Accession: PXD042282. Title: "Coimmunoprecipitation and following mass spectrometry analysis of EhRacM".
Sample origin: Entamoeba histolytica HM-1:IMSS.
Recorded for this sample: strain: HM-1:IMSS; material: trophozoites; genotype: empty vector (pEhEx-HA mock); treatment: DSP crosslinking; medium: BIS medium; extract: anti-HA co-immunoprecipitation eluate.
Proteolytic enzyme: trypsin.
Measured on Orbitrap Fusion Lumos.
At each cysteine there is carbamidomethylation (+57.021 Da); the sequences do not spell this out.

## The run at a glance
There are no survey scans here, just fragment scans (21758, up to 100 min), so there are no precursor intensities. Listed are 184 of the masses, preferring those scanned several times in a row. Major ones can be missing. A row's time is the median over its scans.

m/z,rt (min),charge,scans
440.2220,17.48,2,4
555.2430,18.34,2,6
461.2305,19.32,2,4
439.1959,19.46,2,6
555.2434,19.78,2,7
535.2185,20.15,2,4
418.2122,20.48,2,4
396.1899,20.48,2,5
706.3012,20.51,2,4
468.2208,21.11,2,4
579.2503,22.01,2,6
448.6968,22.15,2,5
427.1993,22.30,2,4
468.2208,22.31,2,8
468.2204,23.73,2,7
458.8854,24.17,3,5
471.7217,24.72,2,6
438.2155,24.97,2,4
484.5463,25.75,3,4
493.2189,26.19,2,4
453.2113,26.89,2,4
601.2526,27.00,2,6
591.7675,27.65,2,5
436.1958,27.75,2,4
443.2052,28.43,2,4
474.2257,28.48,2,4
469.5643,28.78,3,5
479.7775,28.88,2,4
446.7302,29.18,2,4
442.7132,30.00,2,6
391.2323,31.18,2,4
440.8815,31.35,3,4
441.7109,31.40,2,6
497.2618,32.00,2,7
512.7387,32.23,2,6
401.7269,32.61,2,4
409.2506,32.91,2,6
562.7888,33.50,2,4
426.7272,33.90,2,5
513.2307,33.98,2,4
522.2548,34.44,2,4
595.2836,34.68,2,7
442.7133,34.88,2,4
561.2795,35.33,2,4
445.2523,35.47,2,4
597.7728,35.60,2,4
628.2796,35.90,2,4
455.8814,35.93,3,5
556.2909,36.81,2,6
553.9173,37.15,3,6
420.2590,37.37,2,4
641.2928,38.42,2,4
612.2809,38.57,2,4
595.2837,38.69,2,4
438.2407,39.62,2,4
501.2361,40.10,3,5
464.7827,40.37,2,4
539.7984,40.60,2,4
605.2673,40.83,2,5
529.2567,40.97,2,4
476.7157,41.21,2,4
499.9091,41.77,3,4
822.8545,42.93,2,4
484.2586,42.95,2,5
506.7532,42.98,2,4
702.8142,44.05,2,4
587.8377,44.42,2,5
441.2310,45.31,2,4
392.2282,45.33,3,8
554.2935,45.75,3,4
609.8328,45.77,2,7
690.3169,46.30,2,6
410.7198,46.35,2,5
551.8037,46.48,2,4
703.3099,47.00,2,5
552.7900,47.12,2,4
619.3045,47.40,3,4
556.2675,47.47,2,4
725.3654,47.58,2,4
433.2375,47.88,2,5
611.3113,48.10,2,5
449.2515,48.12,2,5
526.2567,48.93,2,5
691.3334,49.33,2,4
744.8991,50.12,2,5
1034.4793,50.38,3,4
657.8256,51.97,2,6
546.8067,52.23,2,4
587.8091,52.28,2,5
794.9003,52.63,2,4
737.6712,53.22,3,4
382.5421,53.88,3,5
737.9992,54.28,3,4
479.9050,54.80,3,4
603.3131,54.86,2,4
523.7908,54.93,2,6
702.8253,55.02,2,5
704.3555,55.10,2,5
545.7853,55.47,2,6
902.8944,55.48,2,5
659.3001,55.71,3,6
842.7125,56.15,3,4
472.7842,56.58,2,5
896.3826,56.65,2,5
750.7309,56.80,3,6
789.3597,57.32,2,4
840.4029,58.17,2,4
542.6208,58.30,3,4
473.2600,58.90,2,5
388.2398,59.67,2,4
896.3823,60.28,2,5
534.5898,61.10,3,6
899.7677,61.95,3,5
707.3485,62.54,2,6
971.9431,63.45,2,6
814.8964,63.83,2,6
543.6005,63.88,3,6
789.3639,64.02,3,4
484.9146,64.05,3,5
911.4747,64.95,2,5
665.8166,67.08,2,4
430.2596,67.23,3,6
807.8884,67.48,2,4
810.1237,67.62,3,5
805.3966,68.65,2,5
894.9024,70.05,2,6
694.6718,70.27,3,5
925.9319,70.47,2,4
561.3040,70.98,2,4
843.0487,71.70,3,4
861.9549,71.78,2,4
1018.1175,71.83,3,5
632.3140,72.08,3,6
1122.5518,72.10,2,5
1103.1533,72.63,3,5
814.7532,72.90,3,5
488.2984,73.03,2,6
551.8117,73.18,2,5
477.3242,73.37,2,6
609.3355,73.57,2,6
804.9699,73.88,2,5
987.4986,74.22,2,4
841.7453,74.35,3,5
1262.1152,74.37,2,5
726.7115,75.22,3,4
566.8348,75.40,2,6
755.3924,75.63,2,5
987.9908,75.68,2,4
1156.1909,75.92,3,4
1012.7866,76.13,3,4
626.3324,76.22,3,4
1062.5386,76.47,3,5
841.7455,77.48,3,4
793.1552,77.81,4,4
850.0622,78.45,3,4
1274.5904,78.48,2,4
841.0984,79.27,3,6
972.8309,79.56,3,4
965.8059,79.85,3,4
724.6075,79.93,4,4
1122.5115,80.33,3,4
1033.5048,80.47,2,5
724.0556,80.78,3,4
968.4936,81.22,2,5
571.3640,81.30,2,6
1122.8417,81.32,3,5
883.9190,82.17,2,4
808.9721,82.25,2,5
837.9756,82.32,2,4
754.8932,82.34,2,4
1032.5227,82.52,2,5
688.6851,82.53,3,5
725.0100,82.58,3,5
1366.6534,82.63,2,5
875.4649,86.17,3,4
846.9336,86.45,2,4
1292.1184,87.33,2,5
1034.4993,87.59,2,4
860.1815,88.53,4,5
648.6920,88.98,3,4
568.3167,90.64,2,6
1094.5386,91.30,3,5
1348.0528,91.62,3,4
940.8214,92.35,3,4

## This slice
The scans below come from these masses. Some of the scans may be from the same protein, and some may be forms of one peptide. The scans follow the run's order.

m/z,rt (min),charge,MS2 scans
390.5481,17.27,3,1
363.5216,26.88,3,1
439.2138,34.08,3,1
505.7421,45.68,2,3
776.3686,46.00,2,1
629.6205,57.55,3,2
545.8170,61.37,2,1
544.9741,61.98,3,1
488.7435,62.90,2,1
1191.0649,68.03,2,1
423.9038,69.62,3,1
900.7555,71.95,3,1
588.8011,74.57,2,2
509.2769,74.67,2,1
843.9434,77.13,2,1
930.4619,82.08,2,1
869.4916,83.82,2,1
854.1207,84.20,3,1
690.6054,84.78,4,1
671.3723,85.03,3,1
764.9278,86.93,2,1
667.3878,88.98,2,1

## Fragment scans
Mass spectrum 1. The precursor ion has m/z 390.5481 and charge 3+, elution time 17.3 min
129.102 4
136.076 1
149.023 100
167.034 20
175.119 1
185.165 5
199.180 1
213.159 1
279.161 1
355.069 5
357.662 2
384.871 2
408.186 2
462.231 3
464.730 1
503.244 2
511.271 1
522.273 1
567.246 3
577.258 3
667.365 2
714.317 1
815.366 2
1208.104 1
Candidate peptides:
- KLITHDEASR (prob. 0.90)
Fragment ions: 175.119: y1 | 357.662: y6++ | 384.871: parent-NH3+++ | 408.186: y7++ | 462.231: y4 | 464.730: y8++ | 577.258: y5 | 714.317: y6 | 815.366: y7

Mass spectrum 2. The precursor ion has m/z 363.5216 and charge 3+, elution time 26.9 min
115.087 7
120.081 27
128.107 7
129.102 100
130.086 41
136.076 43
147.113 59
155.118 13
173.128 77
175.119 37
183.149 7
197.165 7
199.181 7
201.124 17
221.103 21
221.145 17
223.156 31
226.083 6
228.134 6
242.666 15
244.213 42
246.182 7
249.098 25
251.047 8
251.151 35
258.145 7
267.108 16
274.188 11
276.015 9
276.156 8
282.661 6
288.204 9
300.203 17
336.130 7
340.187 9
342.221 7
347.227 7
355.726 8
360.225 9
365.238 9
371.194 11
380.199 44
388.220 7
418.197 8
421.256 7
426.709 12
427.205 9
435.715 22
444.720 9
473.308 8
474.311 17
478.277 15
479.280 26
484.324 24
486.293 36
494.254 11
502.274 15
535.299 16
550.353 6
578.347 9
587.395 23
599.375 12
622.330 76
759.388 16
Candidate peptides:
- TVEHSNFVR (prob. 0.99)
Fragment ions: 120.081: imm(F) | 173.128: a2 | 175.119: y1 | 201.124: b2 | 274.188: y2 | 371.194: y6-H2O++ | 380.199: y6++ | 421.256: y3 | 435.715: y7-H2O++ | 444.720: y7++ | 494.254: y8++ | 535.299: y4 | 622.330: y5 | 759.388: y6

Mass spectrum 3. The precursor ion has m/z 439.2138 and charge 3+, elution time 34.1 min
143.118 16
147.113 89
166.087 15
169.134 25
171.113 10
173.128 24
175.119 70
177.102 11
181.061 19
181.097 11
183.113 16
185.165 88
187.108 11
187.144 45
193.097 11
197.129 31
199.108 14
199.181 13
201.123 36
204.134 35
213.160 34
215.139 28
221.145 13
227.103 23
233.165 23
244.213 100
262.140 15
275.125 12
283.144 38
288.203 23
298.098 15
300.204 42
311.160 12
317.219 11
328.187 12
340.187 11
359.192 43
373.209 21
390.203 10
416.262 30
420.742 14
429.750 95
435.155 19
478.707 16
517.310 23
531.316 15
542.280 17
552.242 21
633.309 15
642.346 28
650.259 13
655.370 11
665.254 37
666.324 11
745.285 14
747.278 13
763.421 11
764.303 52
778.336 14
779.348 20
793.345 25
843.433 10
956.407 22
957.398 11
Candidate peptides:
- VLFYCHHPDK (prob. 0.99)
Fragment ions: 147.113: y1 | 185.165: a2 | 213.160: b2 | 262.140: y2 | 359.192: y3 | 435.155: int(CHH) | 478.707: y7++ | 552.242: y8++ | 633.309: y5 | 793.345: y6 | 956.407: y7

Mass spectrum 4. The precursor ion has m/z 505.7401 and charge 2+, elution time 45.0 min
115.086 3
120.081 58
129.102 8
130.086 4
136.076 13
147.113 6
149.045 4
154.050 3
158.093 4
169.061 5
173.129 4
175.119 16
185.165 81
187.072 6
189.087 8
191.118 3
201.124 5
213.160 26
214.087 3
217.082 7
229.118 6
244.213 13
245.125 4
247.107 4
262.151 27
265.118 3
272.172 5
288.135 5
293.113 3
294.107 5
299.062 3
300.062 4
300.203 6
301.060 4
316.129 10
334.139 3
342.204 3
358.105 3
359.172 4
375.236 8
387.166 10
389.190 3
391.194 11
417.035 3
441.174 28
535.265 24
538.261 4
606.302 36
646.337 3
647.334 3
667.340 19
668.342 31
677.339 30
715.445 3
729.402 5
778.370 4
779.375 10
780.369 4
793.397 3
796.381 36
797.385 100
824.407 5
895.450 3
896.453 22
Candidate peptides:
- EGFAACISR (prob. 0.99)
Fragment ions: 120.081: imm(F) | 158.093: y1-NH3 | 169.061: b2-H2O | 175.119: y1 | 187.072: b2 | 245.125: y2-NH3 | 262.151: y2 | 316.129: b3-H2O | 334.139: b3 | 375.236: y3 | 387.166: b4-H2O | 535.265: y4 | 606.302: y5 | 677.339: y6 | 824.407: y7
Likely also present: LVEYIESR [z=2] - 213.160: b2 | 342.204: b3 | 391.194: y3 | 667.340: y5 | 796.381: y6 | 895.450: y7

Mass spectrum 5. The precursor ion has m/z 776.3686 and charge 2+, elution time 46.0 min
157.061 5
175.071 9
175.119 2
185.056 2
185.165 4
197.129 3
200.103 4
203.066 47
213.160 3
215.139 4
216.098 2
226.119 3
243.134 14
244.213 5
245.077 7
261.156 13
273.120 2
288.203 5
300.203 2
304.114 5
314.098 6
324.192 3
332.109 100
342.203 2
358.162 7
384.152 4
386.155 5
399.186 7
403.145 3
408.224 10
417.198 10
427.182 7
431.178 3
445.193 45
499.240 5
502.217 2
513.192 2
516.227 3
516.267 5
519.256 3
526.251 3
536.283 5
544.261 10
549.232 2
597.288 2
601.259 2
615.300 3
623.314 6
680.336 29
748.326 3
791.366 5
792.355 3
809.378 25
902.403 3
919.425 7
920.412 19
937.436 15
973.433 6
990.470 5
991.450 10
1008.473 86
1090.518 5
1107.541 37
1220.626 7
Candidate peptides:
- SDELVAQEGSQFNK (prob. 0.99)
Fragment ions: 175.071: a2 | 185.056: b2-H2O | 185.165: int(LV-CO) | 200.103: int(AQ) | 203.066: b2 | 213.160: int(LV) | 215.139: int(EL-CO) | 216.098: int(SQ) | 243.134: int(EL) | 245.077: int(DE) | 261.156: y2 | 273.120: int(GSQ) | 304.114: a3 | 314.098: b3-H2O | 324.192: int(ELV-H2O) | 332.109: b3 | 342.203: int(ELV) | 358.162: int(DEL) | 408.224: y3 | 417.198: a4 | 427.182: b4-H2O | 445.193: b4 | 516.267: a5 | 519.256: y4-NH3 | 526.251: b5-H2O | 536.283: y4 | 544.261: b5 | 597.288: b6-H2O | 615.300: b6 | 623.314: y5 | 680.336: y6 | 791.366: y7-H2O | 792.355: y7-NH3 | 809.378: y7 | 919.425: y8-H2O | 920.412: y8-NH3 | 937.436: y8 | 990.470: y9-H2O | 991.450: y9-NH3 | 1008.473: y9 | 1090.518: y10-NH3 | 1107.541: y10 | 1220.626: y11

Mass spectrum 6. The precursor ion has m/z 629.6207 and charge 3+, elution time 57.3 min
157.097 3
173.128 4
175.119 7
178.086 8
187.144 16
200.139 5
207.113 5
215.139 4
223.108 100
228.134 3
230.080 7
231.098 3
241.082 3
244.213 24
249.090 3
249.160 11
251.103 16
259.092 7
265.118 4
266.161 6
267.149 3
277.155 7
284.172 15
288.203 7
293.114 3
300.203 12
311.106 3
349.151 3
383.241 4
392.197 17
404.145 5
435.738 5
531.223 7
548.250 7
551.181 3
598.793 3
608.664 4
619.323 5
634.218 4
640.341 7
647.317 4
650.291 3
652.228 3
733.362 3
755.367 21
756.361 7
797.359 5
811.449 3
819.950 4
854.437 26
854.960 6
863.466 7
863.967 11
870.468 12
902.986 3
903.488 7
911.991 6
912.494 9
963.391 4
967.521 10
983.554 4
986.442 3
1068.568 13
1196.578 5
Candidate peptides:
- SYEEYM(ox)TLVDEQVHK (prob. 0.99)
Fragment ions: 223.108: a2 | 251.103: b2 | 266.161: y2-H2O | 284.172: y2 | 383.241: y3 | 640.341: y5 | 755.367: y6 | 854.437: y7 | 967.521: y8 | 1068.568: y9

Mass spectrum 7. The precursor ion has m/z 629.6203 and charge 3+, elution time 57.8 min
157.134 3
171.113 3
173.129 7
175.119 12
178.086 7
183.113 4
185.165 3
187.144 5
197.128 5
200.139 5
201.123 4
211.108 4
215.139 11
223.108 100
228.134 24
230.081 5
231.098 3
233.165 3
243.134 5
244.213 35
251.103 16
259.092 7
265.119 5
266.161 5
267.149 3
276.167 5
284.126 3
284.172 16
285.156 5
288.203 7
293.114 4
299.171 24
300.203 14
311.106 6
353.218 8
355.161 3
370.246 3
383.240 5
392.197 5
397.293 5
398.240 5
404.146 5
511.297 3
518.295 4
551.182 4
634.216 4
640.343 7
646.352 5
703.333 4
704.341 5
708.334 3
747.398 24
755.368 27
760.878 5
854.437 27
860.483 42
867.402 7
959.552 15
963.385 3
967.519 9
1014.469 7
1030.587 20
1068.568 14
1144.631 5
Same precursor as scan 6. Shared peaks include scan 6's b2, y2, y3, y5, y6, y7, y8 and y9.
Candidate peptides:
- SYEEYM(ox)TLVDEQVHK (prob. 0.99)
Fragment ions: 223.108: a2 | 251.103: b2 | 266.161: y2-H2O | 284.172: y2 | 383.240: y3 | 511.297: y4 | 640.343: y5 | 755.368: y6 | 854.437: y7 | 967.519: y8 | 1068.568: y9

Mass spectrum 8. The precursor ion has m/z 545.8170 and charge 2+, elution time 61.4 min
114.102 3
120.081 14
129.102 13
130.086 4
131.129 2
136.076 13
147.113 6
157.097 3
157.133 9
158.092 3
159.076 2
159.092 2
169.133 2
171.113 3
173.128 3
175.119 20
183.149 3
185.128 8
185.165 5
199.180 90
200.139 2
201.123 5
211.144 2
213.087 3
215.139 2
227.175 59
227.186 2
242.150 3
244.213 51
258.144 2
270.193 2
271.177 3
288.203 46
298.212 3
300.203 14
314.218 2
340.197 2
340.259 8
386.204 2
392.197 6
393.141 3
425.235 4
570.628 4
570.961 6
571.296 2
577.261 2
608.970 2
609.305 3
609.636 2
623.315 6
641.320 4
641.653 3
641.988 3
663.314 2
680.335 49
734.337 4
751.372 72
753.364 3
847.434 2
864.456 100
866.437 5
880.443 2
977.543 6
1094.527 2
Candidate peptides:
- IIIAGGYDLR (prob. 0.99)
Fragment ions: 136.076: imm(Y) | 157.133: int(IA-CO) | 158.092: y1-NH3 | 175.119: y1 | 185.128: int(IA) | 199.180: a2 | 227.175: b2 | 242.150: int(IAG) | 270.193: y2-H2O | 271.177: y2-NH3 | 288.203: y2 | 298.212: int(IIA) | 340.259: b3 | 386.204: y3-NH3 | 393.141: int(GGYD) | 623.315: y5 | 663.314: y6-NH3 | 680.335: y6 | 751.372: y7 | 847.434: y8-NH3 | 864.456: y8 | 977.543: y9

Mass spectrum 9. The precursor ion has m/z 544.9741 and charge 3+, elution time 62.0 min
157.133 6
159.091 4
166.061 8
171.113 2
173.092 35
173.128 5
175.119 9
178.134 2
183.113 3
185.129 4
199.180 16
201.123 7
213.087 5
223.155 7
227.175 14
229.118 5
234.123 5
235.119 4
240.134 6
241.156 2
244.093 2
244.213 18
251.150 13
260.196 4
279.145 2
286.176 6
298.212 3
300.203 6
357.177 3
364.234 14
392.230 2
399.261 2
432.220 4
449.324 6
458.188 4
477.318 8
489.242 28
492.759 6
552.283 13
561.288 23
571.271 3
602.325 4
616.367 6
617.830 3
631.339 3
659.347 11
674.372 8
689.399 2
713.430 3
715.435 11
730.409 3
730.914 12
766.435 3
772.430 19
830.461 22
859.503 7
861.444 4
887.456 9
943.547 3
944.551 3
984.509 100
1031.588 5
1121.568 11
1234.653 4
Candidate peptides:
- TAIIIHPDLGIGGAER (prob. 0.99)
Fragment ions: 157.133: int(AI-CO) | 171.113: int(LG) | 173.092: b2 | 175.119: y1 | 185.129: int(AI) | 199.180: int(II-CO) | 201.123: int(DL-CO) | 213.087: int(PD) | 223.155: int(IH-CO) | 227.175: int(II) | 229.118: int(DL) | 235.119: int(HP) | 251.150: int(IH) | 286.176: b3 | 298.212: int(AII) | 364.234: int(IIH) | 399.261: b4 | 432.220: y4 | 477.318: int(IIIH) | 489.242: y5 | 492.759: y10++ | 552.283: y11-H2O++ | 561.288: y11++ | 602.325: y6 | 617.830: y12++ | 659.347: y7 | 674.372: y13++ | 730.914: y14++ | 766.435: y15++ | 772.430: y8 | 887.456: y9 | 984.509: y10 | 1031.588: b10 | 1121.568: y11 | 1234.653: y12

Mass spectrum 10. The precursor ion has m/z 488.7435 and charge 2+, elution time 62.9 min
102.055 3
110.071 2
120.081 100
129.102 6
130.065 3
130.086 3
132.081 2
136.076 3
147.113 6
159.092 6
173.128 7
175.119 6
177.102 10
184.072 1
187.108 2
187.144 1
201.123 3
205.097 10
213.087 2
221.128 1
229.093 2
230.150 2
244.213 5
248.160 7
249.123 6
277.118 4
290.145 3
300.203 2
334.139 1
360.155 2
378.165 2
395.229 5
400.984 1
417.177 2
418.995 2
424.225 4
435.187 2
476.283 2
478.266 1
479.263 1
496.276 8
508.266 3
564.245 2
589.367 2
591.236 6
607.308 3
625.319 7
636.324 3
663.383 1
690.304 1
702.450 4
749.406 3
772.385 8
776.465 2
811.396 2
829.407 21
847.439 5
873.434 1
Candidate peptides:
- FGFETFTK (prob. 0.99)
Fragment ions: 102.055: imm(E) | 120.081: imm(F) | 129.102: y1-H2O | 130.086: y1-NH3 | 147.113: y1 | 177.102: a2 | 205.097: b2 | 221.128: int(TF-CO) | 230.150: y2-H2O | 248.160: y2 | 249.123: int(TF) | 277.118: int(FE) | 334.139: int(GFE) | 360.155: int(FET-H2O) | 378.165: int(FET) | 395.229: y3 | 435.187: int(GFET) | 478.266: y4-H2O | 496.276: y4 | 564.245: b5-H2O | 607.308: y5-H2O | 625.319: y5 | 772.385: y6 | 811.396: y7-H2O | 829.407: y7

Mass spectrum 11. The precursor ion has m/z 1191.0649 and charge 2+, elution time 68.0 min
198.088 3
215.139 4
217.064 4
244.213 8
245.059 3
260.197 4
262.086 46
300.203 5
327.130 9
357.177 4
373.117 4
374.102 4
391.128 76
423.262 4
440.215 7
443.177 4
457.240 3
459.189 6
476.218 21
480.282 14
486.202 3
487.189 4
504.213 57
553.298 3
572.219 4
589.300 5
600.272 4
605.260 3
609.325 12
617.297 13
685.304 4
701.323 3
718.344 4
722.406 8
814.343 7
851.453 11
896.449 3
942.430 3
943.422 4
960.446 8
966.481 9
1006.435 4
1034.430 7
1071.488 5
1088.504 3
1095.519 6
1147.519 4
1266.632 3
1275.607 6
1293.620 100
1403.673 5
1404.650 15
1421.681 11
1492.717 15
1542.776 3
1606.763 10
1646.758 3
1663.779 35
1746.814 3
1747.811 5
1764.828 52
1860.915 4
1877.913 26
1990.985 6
Candidate peptides:
- M(ox)NEIITGNAQPTEDELEGYIK (prob. 0.98)
Fragment ions: 198.088: b2-CH4SO | 215.139: int(IT) | 245.059: b2-NH3 | 260.197: y2 | 262.086: b2 | 327.130: b3-CH4SO | 357.177: int(NEI) | 373.117: b3-H2O | 374.102: b3-NH3 | 391.128: b3 | 423.262: y3 | 440.215: b4-CH4SO | 443.177: int(PTED) | 476.218: a4 | 480.282: y4 | 486.202: b4-H2O | 487.189: b4-NH3 | 504.213: b4 | 553.298: b5-CH4SO | 572.219: int(PTEDE) | 589.300: a5 | 600.272: b5-NH3 | 609.325: y5 | 617.297: b5 | 685.304: int(PTEDEL) | 701.323: b6-NH3 | 718.344: b6 | 722.406: y6 | 851.453: y7 | 896.449: b9-CH4SO | 942.430: b9-H2O | 943.422: b9-NH3 | 960.446: b9 | 966.481: y8 | 1071.488: b10-NH3 | 1088.504: b10 | 1095.519: y9 | 1275.607: y11-H2O | 1293.620: y11 | 1403.673: y12-H2O | 1404.650: y12-NH3 | 1421.681: y12 | 1492.717: y13 | 1606.763: y14 | 1646.758: y15-NH3 | 1663.779: y15 | 1746.814: y16-H2O | 1747.811: y16-NH3 | 1764.828: y16 | 1877.913: y17 | 1990.985: y18

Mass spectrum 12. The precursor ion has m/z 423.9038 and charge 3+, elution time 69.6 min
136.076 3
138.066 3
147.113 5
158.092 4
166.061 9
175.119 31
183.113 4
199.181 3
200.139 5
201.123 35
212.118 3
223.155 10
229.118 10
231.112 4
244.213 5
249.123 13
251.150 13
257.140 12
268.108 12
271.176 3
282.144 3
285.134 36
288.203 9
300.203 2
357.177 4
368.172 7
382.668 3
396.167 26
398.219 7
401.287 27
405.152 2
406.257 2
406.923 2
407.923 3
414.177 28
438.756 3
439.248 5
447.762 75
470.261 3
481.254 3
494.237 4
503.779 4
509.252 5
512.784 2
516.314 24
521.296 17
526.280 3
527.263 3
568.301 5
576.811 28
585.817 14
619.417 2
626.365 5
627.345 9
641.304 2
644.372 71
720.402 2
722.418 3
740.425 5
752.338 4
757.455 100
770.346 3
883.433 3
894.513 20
Candidate peptides:
- VEFHLQDLIR (prob. 0.99)
Fragment ions: 158.092: y1-NH3 | 175.119: y1 | 201.123: a2 | 223.155: int(HL-CO) | 229.118: b2 | 251.150: int(HL) | 257.140: int(FH-CO) | 271.176: y2-NH3 | 285.134: int(FH) | 288.203: y2 | 357.177: int(LQD) | 396.167: int(EFH-H2O) | 398.219: int(FHL) | 401.287: y3 | 414.177: int(EFH) | 438.756: y7-H2O++ | 439.248: y7-NH3++ | 447.762: y7++ | 470.261: int(LQDL) | 494.237: int(HLQD) | 512.784: y8-NH3++ | 516.314: y4 | 521.296: y8++ | 526.280: int(FHLQ) | 527.263: int(EFHL) | 576.811: y9-H2O++ | 585.817: y9++ | 626.365: y5-H2O | 627.345: y5-NH3 | 644.372: y5 | 740.425: y6-NH3 | 757.455: y6 | 894.513: y7

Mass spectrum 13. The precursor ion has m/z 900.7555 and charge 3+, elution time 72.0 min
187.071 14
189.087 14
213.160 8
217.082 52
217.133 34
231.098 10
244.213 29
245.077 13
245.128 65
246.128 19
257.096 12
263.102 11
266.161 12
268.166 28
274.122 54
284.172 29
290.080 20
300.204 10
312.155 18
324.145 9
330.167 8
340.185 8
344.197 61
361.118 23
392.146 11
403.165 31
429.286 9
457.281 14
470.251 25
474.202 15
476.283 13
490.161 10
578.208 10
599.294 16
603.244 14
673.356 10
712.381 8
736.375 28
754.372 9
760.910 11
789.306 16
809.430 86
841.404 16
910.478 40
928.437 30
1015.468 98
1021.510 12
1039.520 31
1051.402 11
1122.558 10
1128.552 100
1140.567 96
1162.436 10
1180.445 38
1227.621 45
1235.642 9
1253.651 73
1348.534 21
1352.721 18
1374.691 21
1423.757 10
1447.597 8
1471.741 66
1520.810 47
Candidate peptides:
- LCEAEGEFDEPAVITETPIEWHK (prob. 0.99)
Fragment ions: 187.071: int(EG) | 213.160: int(VI) | 217.082: int(DE-CO) | 231.098: int(TE) | 245.077: int(DE) | 246.128: a2 | 263.102: int(FD) | 266.161: y2-H2O | 268.166: int(PAV) | 274.122: b2 | 284.172: y2 | 290.080: int(CE) | 324.145: int(WH) | 340.185: int(PIE) | 361.118: int(CEA) | 392.146: int(EFD) | 403.165: b3 | 470.251: y3 | 474.202: b4 | 490.161: int(CEAE) | 599.294: y4 | 603.244: b5 | 712.381: y5 | 760.910: y13++ | 789.306: b7 | 809.430: y6 | 910.478: y7 | 1021.510: y8-H2O | 1039.520: y8 | 1051.402: b9 | 1122.558: y9-H2O | 1140.567: y9 | 1162.436: b10-H2O | 1180.445: b10 | 1235.642: y10-H2O | 1253.651: y10 | 1348.534: b12 | 1352.721: y11 | 1423.757: y12 | 1447.597: b13 | 1520.810: y13

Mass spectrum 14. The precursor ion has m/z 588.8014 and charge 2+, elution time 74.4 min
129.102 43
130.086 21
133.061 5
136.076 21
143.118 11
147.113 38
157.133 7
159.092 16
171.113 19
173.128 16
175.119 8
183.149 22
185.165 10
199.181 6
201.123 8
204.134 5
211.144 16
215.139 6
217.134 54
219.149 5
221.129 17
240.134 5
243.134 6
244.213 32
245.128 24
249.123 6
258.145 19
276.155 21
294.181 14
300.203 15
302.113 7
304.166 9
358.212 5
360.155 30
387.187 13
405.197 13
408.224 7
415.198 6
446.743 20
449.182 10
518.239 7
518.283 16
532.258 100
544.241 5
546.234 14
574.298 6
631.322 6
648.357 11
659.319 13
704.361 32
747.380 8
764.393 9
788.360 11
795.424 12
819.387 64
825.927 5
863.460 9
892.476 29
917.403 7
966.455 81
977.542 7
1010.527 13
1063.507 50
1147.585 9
Candidate peptides:
- IPFDWLEEK (prob. 0.99)
Fragment ions: 129.102: y1-H2O | 130.086: y1-NH3 | 147.113: y1 | 159.092: imm(W) | 183.149: a2 | 211.144: b2 | 215.139: int(LE-CO) | 217.134: int(PF-CO) | 243.134: int(LE) | 245.128: int(PF) | 258.145: y2-H2O | 276.155: y2 | 302.113: int(DW) | 358.212: b3 | 360.155: int(PFD) | 387.187: y3-H2O | 405.197: y3 | 415.198: int(DWL) | 449.182: int(FDW) | 518.283: y4 | 532.258: y8++ | 544.241: int(DWLE) | 546.234: int(PFDW) | 631.322: a5 | 659.319: b5 | 704.361: y5 | 788.360: int(PFDWLE) | 819.387: y6 | 966.455: y7 | 1063.507: y8
Likely also present: IGVFAQHFVDQLNFK [z=3] - 171.113: b2 | 294.181: y2 | 408.224: y3 | 764.393: y6 | 863.460: y7 | 1010.527: y8 | 1147.585: y9

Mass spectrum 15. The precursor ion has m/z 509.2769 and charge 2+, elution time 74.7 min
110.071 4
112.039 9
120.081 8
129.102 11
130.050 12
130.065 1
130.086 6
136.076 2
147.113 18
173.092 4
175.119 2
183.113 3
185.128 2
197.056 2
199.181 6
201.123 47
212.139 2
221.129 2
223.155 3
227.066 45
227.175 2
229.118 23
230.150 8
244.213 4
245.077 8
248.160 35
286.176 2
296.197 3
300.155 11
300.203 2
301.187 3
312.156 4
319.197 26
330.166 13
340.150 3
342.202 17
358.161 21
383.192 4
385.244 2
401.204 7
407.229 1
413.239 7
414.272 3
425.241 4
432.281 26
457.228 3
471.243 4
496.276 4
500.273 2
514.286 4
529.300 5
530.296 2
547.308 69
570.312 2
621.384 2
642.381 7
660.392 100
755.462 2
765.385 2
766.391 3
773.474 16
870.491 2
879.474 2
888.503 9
Candidate peptides:
- (ac)-SDLIDLATK (prob. 0.99)
Fragment ions: 129.102: y1-H2O | 130.050: b1 | 130.086: y1-NH3 | 147.113: y1 | 173.092: int(AT) | 185.128: int(LA) | 199.181: int(LI-CO) | 201.123: int(DL-CO) | 227.066: b2-H2O | 227.175: int(LI) | 229.118: int(DL) | 230.150: y2-H2O | 245.077: b2 | 248.160: y2 | 286.176: int(LAT) | 300.155: int(DLA) | 301.187: y3-H2O | 319.197: y3 | 330.166: a3 | 340.150: b3-H2O | 342.202: int(DLI) | 358.161: b3 | 401.204: int(DLAT) | 413.239: int(IDLA) | 414.272: y4-H2O | 432.281: y4 | 457.228: int(DLID) | 471.243: b4 | 500.273: parent-H2O++ | 529.300: y5-H2O | 547.308: y5 | 642.381: y6-H2O | 660.392: y6 | 755.462: y7-H2O | 773.474: y7 | 870.491: y8-H2O | 888.503: y8

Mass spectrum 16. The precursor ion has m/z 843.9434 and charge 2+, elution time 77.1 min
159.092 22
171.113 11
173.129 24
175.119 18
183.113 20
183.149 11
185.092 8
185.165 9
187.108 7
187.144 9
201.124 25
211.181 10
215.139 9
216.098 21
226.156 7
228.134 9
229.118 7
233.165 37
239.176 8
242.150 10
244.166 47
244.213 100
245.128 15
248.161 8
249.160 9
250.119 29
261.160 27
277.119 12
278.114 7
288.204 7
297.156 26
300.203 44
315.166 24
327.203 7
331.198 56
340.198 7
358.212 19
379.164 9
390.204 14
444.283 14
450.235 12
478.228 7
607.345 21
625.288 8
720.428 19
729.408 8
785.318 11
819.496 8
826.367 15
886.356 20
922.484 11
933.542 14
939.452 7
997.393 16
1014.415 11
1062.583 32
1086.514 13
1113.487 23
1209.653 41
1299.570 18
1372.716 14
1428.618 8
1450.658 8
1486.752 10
Candidate peptides:
- VTNYFENVLYISPK (prob. 0.99)
Fragment ions: 173.129: a2 | 183.113: b2-H2O | 201.124: b2 | 226.156: y2-H2O | 244.166: y2 | 297.156: b3-H2O | 315.166: b3 | 327.203: int(NVL) | 331.198: y3 | 379.164: int(TNY) | 444.283: y4 | 450.235: a4 | 478.228: b4 | 607.345: y5 | 720.428: y6 | 819.496: y7 | 933.542: y8 | 1062.583: y9 | 1209.653: y10 | 1372.716: y11 | 1486.752: y12

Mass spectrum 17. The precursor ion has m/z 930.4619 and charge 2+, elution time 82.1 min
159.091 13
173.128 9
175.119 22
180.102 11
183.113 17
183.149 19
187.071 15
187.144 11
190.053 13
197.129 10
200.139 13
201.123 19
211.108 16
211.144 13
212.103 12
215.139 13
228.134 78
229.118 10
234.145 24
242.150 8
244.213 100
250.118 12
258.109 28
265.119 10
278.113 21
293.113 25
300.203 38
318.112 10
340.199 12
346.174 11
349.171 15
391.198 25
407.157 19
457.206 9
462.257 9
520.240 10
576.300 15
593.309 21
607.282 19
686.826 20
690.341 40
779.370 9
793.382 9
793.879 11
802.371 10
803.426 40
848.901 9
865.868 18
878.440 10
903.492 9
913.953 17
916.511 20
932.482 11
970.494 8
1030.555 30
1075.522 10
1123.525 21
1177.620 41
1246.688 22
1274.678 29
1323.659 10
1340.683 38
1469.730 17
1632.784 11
Candidate peptides:
- INYEYFNLLNNLDSK (prob. 0.99)
Fragment ions: 200.139: a2 | 211.108: b2-NH3 | 228.134: b2 | 234.145: y2 | 349.171: y3 | 391.198: b3 | 407.157: int(NYE) | 457.206: int(NNLD) | 462.257: y4 | 520.240: b4 | 576.300: y5 | 690.341: y6 | 803.426: y7 | 916.511: y8 | 1030.555: y9 | 1177.620: y10 | 1323.659: y11-NH3 | 1340.683: y11 | 1469.730: y12 | 1632.784: y13

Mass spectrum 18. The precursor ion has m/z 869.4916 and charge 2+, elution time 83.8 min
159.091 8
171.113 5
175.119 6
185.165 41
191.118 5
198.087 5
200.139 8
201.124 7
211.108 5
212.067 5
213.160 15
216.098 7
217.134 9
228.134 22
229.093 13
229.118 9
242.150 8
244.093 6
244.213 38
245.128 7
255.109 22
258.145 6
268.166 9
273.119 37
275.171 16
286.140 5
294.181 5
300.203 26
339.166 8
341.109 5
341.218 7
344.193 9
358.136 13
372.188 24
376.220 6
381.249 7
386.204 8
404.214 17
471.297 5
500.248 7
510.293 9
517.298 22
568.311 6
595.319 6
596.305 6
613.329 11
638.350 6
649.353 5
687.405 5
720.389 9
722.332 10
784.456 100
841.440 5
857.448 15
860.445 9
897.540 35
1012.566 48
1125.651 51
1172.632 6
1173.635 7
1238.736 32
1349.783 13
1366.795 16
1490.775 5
Candidate peptides:
- GSQVQLLDLPGIIEGAK (prob. 0.99)
Fragment ions: 171.113: int(GI) | 198.087: int(SQ-H2O) | 200.139: y2-H2O | 201.124: y2-NH3 | 216.098: int(SQ) | 228.134: int(QV) | 229.118: int(LD) | 242.150: int(QL) | 255.109: b3-H2O | 258.145: y3-NH3 | 268.166: int(LPG) | 273.119: b3 | 275.171: y3 | 341.218: int(VQL) | 344.193: a4 | 372.188: b4 | 381.249: int(LPGI) | 386.204: y4-H2O | 404.214: y4 | 500.248: b5 | 510.293: int(PGIIE) | 517.298: y5 | 595.319: b6-H2O | 596.305: b6-NH3 | 613.329: b6 | 687.405: y7 | 784.456: y8 | 841.440: b8 | 897.540: y9 | 1012.566: y10 | 1125.651: y11 | 1238.736: y12 | 1366.795: y13
Likely also present: VINNEFGIVEGLM(ox)TTIHATTATQK [z=3] - 213.160: b2 | 376.220: y3 | 649.353: y6 | 720.389: y7 | 857.448: y8 | 1172.632: y11

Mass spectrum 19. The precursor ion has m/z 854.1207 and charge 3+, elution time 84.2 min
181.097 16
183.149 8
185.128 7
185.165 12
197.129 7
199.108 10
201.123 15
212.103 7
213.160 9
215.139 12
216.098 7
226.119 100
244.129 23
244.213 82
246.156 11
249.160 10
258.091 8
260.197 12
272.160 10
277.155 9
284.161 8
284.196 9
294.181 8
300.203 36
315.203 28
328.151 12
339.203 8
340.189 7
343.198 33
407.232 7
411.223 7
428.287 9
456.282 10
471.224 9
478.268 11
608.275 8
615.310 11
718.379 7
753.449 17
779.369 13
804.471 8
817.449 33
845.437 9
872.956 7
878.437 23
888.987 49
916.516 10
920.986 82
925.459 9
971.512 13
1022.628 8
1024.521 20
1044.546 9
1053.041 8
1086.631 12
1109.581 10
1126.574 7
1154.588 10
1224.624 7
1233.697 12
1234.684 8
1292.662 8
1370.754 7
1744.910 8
Candidate peptides:
- ATAVLYTPPFEHFGIVPLEAM(ox)IK (prob. 0.99)
Fragment ions: 226.119: b3-H2O | 244.129: b3 | 260.197: y2 | 272.160: int(TAV) | 284.196: int(AVL) | 315.203: a4 | 340.189: int(PLE) | 343.198: b4 | 407.232: y3 | 411.223: int(PLEA) | 428.287: a5 | 456.282: b5 | 471.224: int(PPFE) | 478.268: y4 | 753.449: y7-CH4SO | 817.449: b8 | 916.516: y8 | 920.986: b17++ | 971.512: y17++ | 1022.628: y10-CH4SO | 1053.041: y18++ | 1086.631: y10 | 1109.581: y19++ | 1233.697: y11 | 1370.754: y12

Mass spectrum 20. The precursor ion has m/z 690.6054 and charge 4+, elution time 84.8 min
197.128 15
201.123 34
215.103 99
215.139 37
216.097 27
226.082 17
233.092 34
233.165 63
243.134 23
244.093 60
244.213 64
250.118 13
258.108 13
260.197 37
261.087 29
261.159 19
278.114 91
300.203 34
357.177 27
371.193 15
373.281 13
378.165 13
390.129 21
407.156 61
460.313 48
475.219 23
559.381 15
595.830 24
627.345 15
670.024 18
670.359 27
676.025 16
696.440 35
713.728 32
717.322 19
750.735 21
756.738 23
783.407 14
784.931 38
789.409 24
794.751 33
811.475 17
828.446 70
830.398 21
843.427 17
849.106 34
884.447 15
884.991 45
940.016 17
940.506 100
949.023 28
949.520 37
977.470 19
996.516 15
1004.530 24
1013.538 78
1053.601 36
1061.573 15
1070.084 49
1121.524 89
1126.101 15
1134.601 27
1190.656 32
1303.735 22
Candidate peptides:
- DVYNELEQLSHQLHIEDHVSLLK (prob. 0.99)
Fragment ions: 201.123: int(LS) | 215.103: b2 | 215.139: int(EL-CO) | 216.097: int(NE-CO) | 226.082: int(NE-H2O) | 243.134: int(EL) | 244.093: int(NE) | 250.118: int(YN-CO) | 258.108: int(EQ) | 260.197: y2 | 278.114: int(YN) | 357.177: int(NEL) | 371.193: int(LEQ) | 373.281: y3 | 378.165: b3 | 407.156: int(YNE) | 460.313: y4 | 559.381: y5 | 595.830: y10++ | 676.025: y17+++ | 696.440: y6 | 713.728: y18+++ | 756.738: y19+++ | 784.931: y13++ | 794.751: y20+++ | 828.446: y14++ | 849.106: y21+++ | 884.991: y15++ | 940.016: y16-H2O++ | 940.506: y8 | 949.023: y16++ | 949.520: y16++ 13C | 1004.530: y17-H2O++ | 1013.538: y17++ | 1053.601: y9 | 1061.573: y18-NH3++ | 1070.084: y18++ | 1134.601: y19++ | 1190.656: y10 | 1303.735: y11

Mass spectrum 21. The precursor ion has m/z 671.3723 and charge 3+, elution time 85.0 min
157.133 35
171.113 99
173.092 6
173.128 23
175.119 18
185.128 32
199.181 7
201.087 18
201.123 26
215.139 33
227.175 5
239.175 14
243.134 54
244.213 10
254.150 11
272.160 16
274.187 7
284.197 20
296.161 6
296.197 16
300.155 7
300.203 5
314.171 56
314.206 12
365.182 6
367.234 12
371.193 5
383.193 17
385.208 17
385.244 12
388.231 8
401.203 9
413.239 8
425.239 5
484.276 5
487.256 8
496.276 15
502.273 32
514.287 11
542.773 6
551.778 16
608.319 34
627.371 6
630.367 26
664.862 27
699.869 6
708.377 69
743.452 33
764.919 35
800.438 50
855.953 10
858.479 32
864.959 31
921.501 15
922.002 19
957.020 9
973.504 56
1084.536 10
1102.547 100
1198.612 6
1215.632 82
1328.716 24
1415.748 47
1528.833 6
Candidate peptides:
- VALEALSLLEDDLKNNVR (prob. 0.99)
Fragment ions: 157.133: int(AL-CO) | 171.113: b2 | 173.092: int(EA-CO) | 173.128: int(LS-CO) | 175.119: y1 | 185.128: int(AL) | 199.181: int(LL-CO) | 201.087: int(EA) | 201.123: int(LS) | 215.139: int(LE-CO) | 227.175: int(LL) | 243.134: int(LE) | 254.150: int(ALS-H2O) | 272.160: int(ALS) | 274.187: y2 | 284.197: b3 | 296.161: int(ALE-H2O) | 296.197: int(LSL-H2O) | 314.171: int(ALE) | 314.206: int(LSL) | 385.208: int(ALEA) | 385.244: a4 | 388.231: y3 | 401.203: int(EALS) | 413.239: b4 | 484.276: b5 | 487.256: y8++ | 502.273: y4 | 542.773: y9-H2O++ | 551.778: y9++ | 608.319: y10++ | 630.367: y5 | 664.862: y11++ | 699.869: y12-NH3++ | 708.377: y12++ | 743.452: y6 | 764.919: y13++ | 800.438: y14++ | 855.953: y15-H2O++ | 858.479: y7 | 864.959: y15++ | 921.501: y16++ | 922.002: y16++ 13C | 957.020: y17++ | 973.504: y8 | 1084.536: y9-H2O | 1102.547: y9 | 1198.612: y10-NH3 | 1215.632: y10 | 1328.716: y11 | 1415.748: y12 | 1528.833: y13

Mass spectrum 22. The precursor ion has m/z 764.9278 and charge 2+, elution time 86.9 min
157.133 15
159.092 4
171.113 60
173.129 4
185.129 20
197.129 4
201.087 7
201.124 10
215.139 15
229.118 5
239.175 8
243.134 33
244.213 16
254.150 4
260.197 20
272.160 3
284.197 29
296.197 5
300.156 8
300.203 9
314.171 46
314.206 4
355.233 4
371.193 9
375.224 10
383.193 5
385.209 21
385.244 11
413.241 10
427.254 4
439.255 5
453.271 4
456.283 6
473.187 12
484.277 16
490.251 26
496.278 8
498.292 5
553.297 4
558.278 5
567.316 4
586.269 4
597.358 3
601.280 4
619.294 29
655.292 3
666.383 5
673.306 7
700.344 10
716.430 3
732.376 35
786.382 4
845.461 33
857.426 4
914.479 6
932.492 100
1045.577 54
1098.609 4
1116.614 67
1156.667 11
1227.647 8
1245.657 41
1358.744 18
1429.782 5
Relative to scan 21, this peptide measures about 483.25 Da lighter. The peaks in common include that scan's b2, b3, b4 and b5. Shifted by that mass: that scan's y6 to 260.197 (y2 here), y7 to 375.224 (y3 here), y8 to 490.251 (y4 here), y9 to 619.294 (y5 here), y10 to 732.376 (y6 here).
Candidate peptides:
- VALEALSLLEDDLK (prob. 0.99)
Fragment ions: 157.133: int(AL-CO) | 171.113: b2 | 173.129: int(LS-CO) | 185.129: int(AL) | 201.087: int(EA) | 201.124: int(LS) | 215.139: int(LE-CO) | 229.118: int(DL) | 243.134: int(LE) | 254.150: int(ALS-H2O) | 260.197: y2 | 272.160: int(ALS) | 284.197: b3 | 296.197: int(LSL-H2O) | 314.171: int(ALE) | 314.206: int(LSL) | 375.224: y3 | 385.209: int(ALEA) | 385.244: a4 | 413.241: b4 | 427.254: int(LEAL) | 456.283: a5 | 473.187: int(LEDD) | 484.277: b5 | 490.251: y4 | 597.358: b6 | 601.280: y5-H2O | 619.294: y5 | 666.383: b7-H2O | 732.376: y6 | 845.461: y7 | 914.479: y8-H2O | 932.492: y8 | 1045.577: y9 | 1098.609: y10-H2O | 1116.614: y10 | 1227.647: y11-H2O | 1245.657: y11 | 1358.744: y12 | 1429.782: y13

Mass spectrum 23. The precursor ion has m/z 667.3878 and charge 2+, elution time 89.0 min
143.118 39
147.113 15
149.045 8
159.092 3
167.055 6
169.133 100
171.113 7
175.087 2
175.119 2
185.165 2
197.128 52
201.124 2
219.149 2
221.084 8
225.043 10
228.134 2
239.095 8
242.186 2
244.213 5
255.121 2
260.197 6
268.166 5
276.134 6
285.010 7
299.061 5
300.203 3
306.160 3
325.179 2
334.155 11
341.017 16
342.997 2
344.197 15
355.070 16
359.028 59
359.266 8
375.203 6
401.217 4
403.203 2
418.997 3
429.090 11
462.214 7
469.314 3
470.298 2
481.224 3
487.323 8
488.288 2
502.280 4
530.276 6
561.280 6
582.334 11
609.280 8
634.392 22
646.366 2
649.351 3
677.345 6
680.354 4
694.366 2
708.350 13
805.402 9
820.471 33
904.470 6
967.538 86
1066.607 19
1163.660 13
Candidate peptides:
- GIPVFWFQVLK (prob. 0.99)
Fragment ions: 143.118: a2 | 147.113: y1 | 159.092: imm(W) | 171.113: b2 | 242.186: y2-H2O | 260.197: y2 | 268.166: b3 | 344.197: int(PVF) | 359.266: y3 | 375.203: int(FQV) | 462.214: int(WFQ) | 469.314: y4-H2O | 470.298: y4-NH3 | 481.224: int(FWF) | 487.323: y4 | 488.288: int(FQVL) | 530.276: int(PVFW) | 561.280: int(WFQV) | 582.334: y9++ | 609.280: int(FWFQ) | 634.392: y5 | 677.345: int(PVFWF) | 805.402: int(PVFWFQ) | 820.471: y6 | 967.538: y7 | 1066.607: y8 | 1163.660: y9

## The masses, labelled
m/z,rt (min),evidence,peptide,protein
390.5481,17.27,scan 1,KLITHDEASR,"Serine/threonine kinase 3, putative (B1N4A5)"
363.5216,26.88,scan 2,TVEHSNFVR,"Serine/threonine kinase 3, putative (B1N4A5)"
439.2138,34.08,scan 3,VLFYCHHPDK,"Alpha-1,3/1,6-mannosyltransferase ALG2 (C4M5L3)"
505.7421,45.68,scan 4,EGFAACISR,"Alpha-1,3/1,6-mannosyltransferase ALG2 (C4M5L3)"
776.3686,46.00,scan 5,SDELVAQEGSQFNK,"Nucleosome assembly protein, putative (C4M6X1)"
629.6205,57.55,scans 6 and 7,SYEEYM(ox)TLVDEQVHK,"Nucleosome assembly protein, putative (C4M6X1)"
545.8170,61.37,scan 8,IIIAGGYDLR,"Alpha-1,3/1,6-mannosyltransferase ALG2 (C4M5L3)"
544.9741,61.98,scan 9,TAIIIHPDLGIGGAER,"Alpha-1,3/1,6-mannosyltransferase ALG2 (C4M5L3)"
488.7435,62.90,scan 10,FGFETFTK,"Alpha-1,3/1,6-mannosyltransferase ALG2 (C4M5L3)"
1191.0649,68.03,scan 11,M(ox)NEIITGNAQPTEDELEGYIK,"Nucleosome assembly protein, putative (C4M6X1)"
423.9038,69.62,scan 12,VEFHLQDLIR,"Serine/threonine kinase 3, putative (B1N4A5)"
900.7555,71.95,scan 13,LCEAEGEFDEPAVITETPIEWHK,"Nucleosome assembly protein, putative (C4M6X1)"
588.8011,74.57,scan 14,IPFDWLEEK,"Alpha-1,3/1,6-mannosyltransferase ALG2 (C4M5L3)"
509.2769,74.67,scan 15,(ac)-SDLIDLATK,"Nucleosome assembly protein, putative (C4M6X1)"
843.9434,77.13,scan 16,VTNYFENVLYISPK,"Serine/threonine kinase 3, putative (B1N4A5)"
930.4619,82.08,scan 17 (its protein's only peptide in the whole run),INYEYFNLLNNLDSK,HEAT repeat-containing protein 1 (C4LWT5) (rests on one peptide)
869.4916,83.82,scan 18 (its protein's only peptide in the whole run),GSQVQLLDLPGIIEGAK,"GTP-binding protein, putative (C4M5F3) (rests on one peptide)"
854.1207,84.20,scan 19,ATAVLYTPPFEHFGIVPLEAM(ox)IK,"Alpha-1,3/1,6-mannosyltransferase ALG2 (C4M5L3)"
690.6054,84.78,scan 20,DVYNELEQLSHQLHIEDHVSLLK,"Alpha-1,3/1,6-mannosyltransferase ALG2 (C4M5L3)"
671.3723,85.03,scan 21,VALEALSLLEDDLKNNVR,"Alpha-1,3/1,6-mannosyltransferase ALG2 (C4M5L3)"
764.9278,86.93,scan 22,VALEALSLLEDDLK,"Alpha-1,3/1,6-mannosyltransferase ALG2 (C4M5L3)"
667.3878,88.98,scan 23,GIPVFWFQVLK,"Nucleosome assembly protein, putative (C4M6X1)"

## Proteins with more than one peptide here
- Scans 1, 2, 12 and 16: 4 peptides of Serine/threonine kinase 3, putative (EHI_162340, B1N4A5). These scans cover residues 70-78, 165-178 and 544-563 of its 607 residues.
- Scans 3, 4, 8, 9, 10, 14, 19, 20, 21 and 22: 10 peptides of Alpha-1,3/1,6-mannosyltransferase ALG2 (EHI_001990, C4M5L3). These scans cover residues 7-22, 119-128, 143-151, 226-253, 259-281, 295-317, 347-355 and 378-385 of its 397 residues.
- Scans 5, 6, 7, 11, 13, 15 and 23: 6 peptides of Nucleosome assembly protein, putative (EHI_139460, C4M6X1). These scans cover residues 2-25, 66-111 and 183-205 of its 348 residues.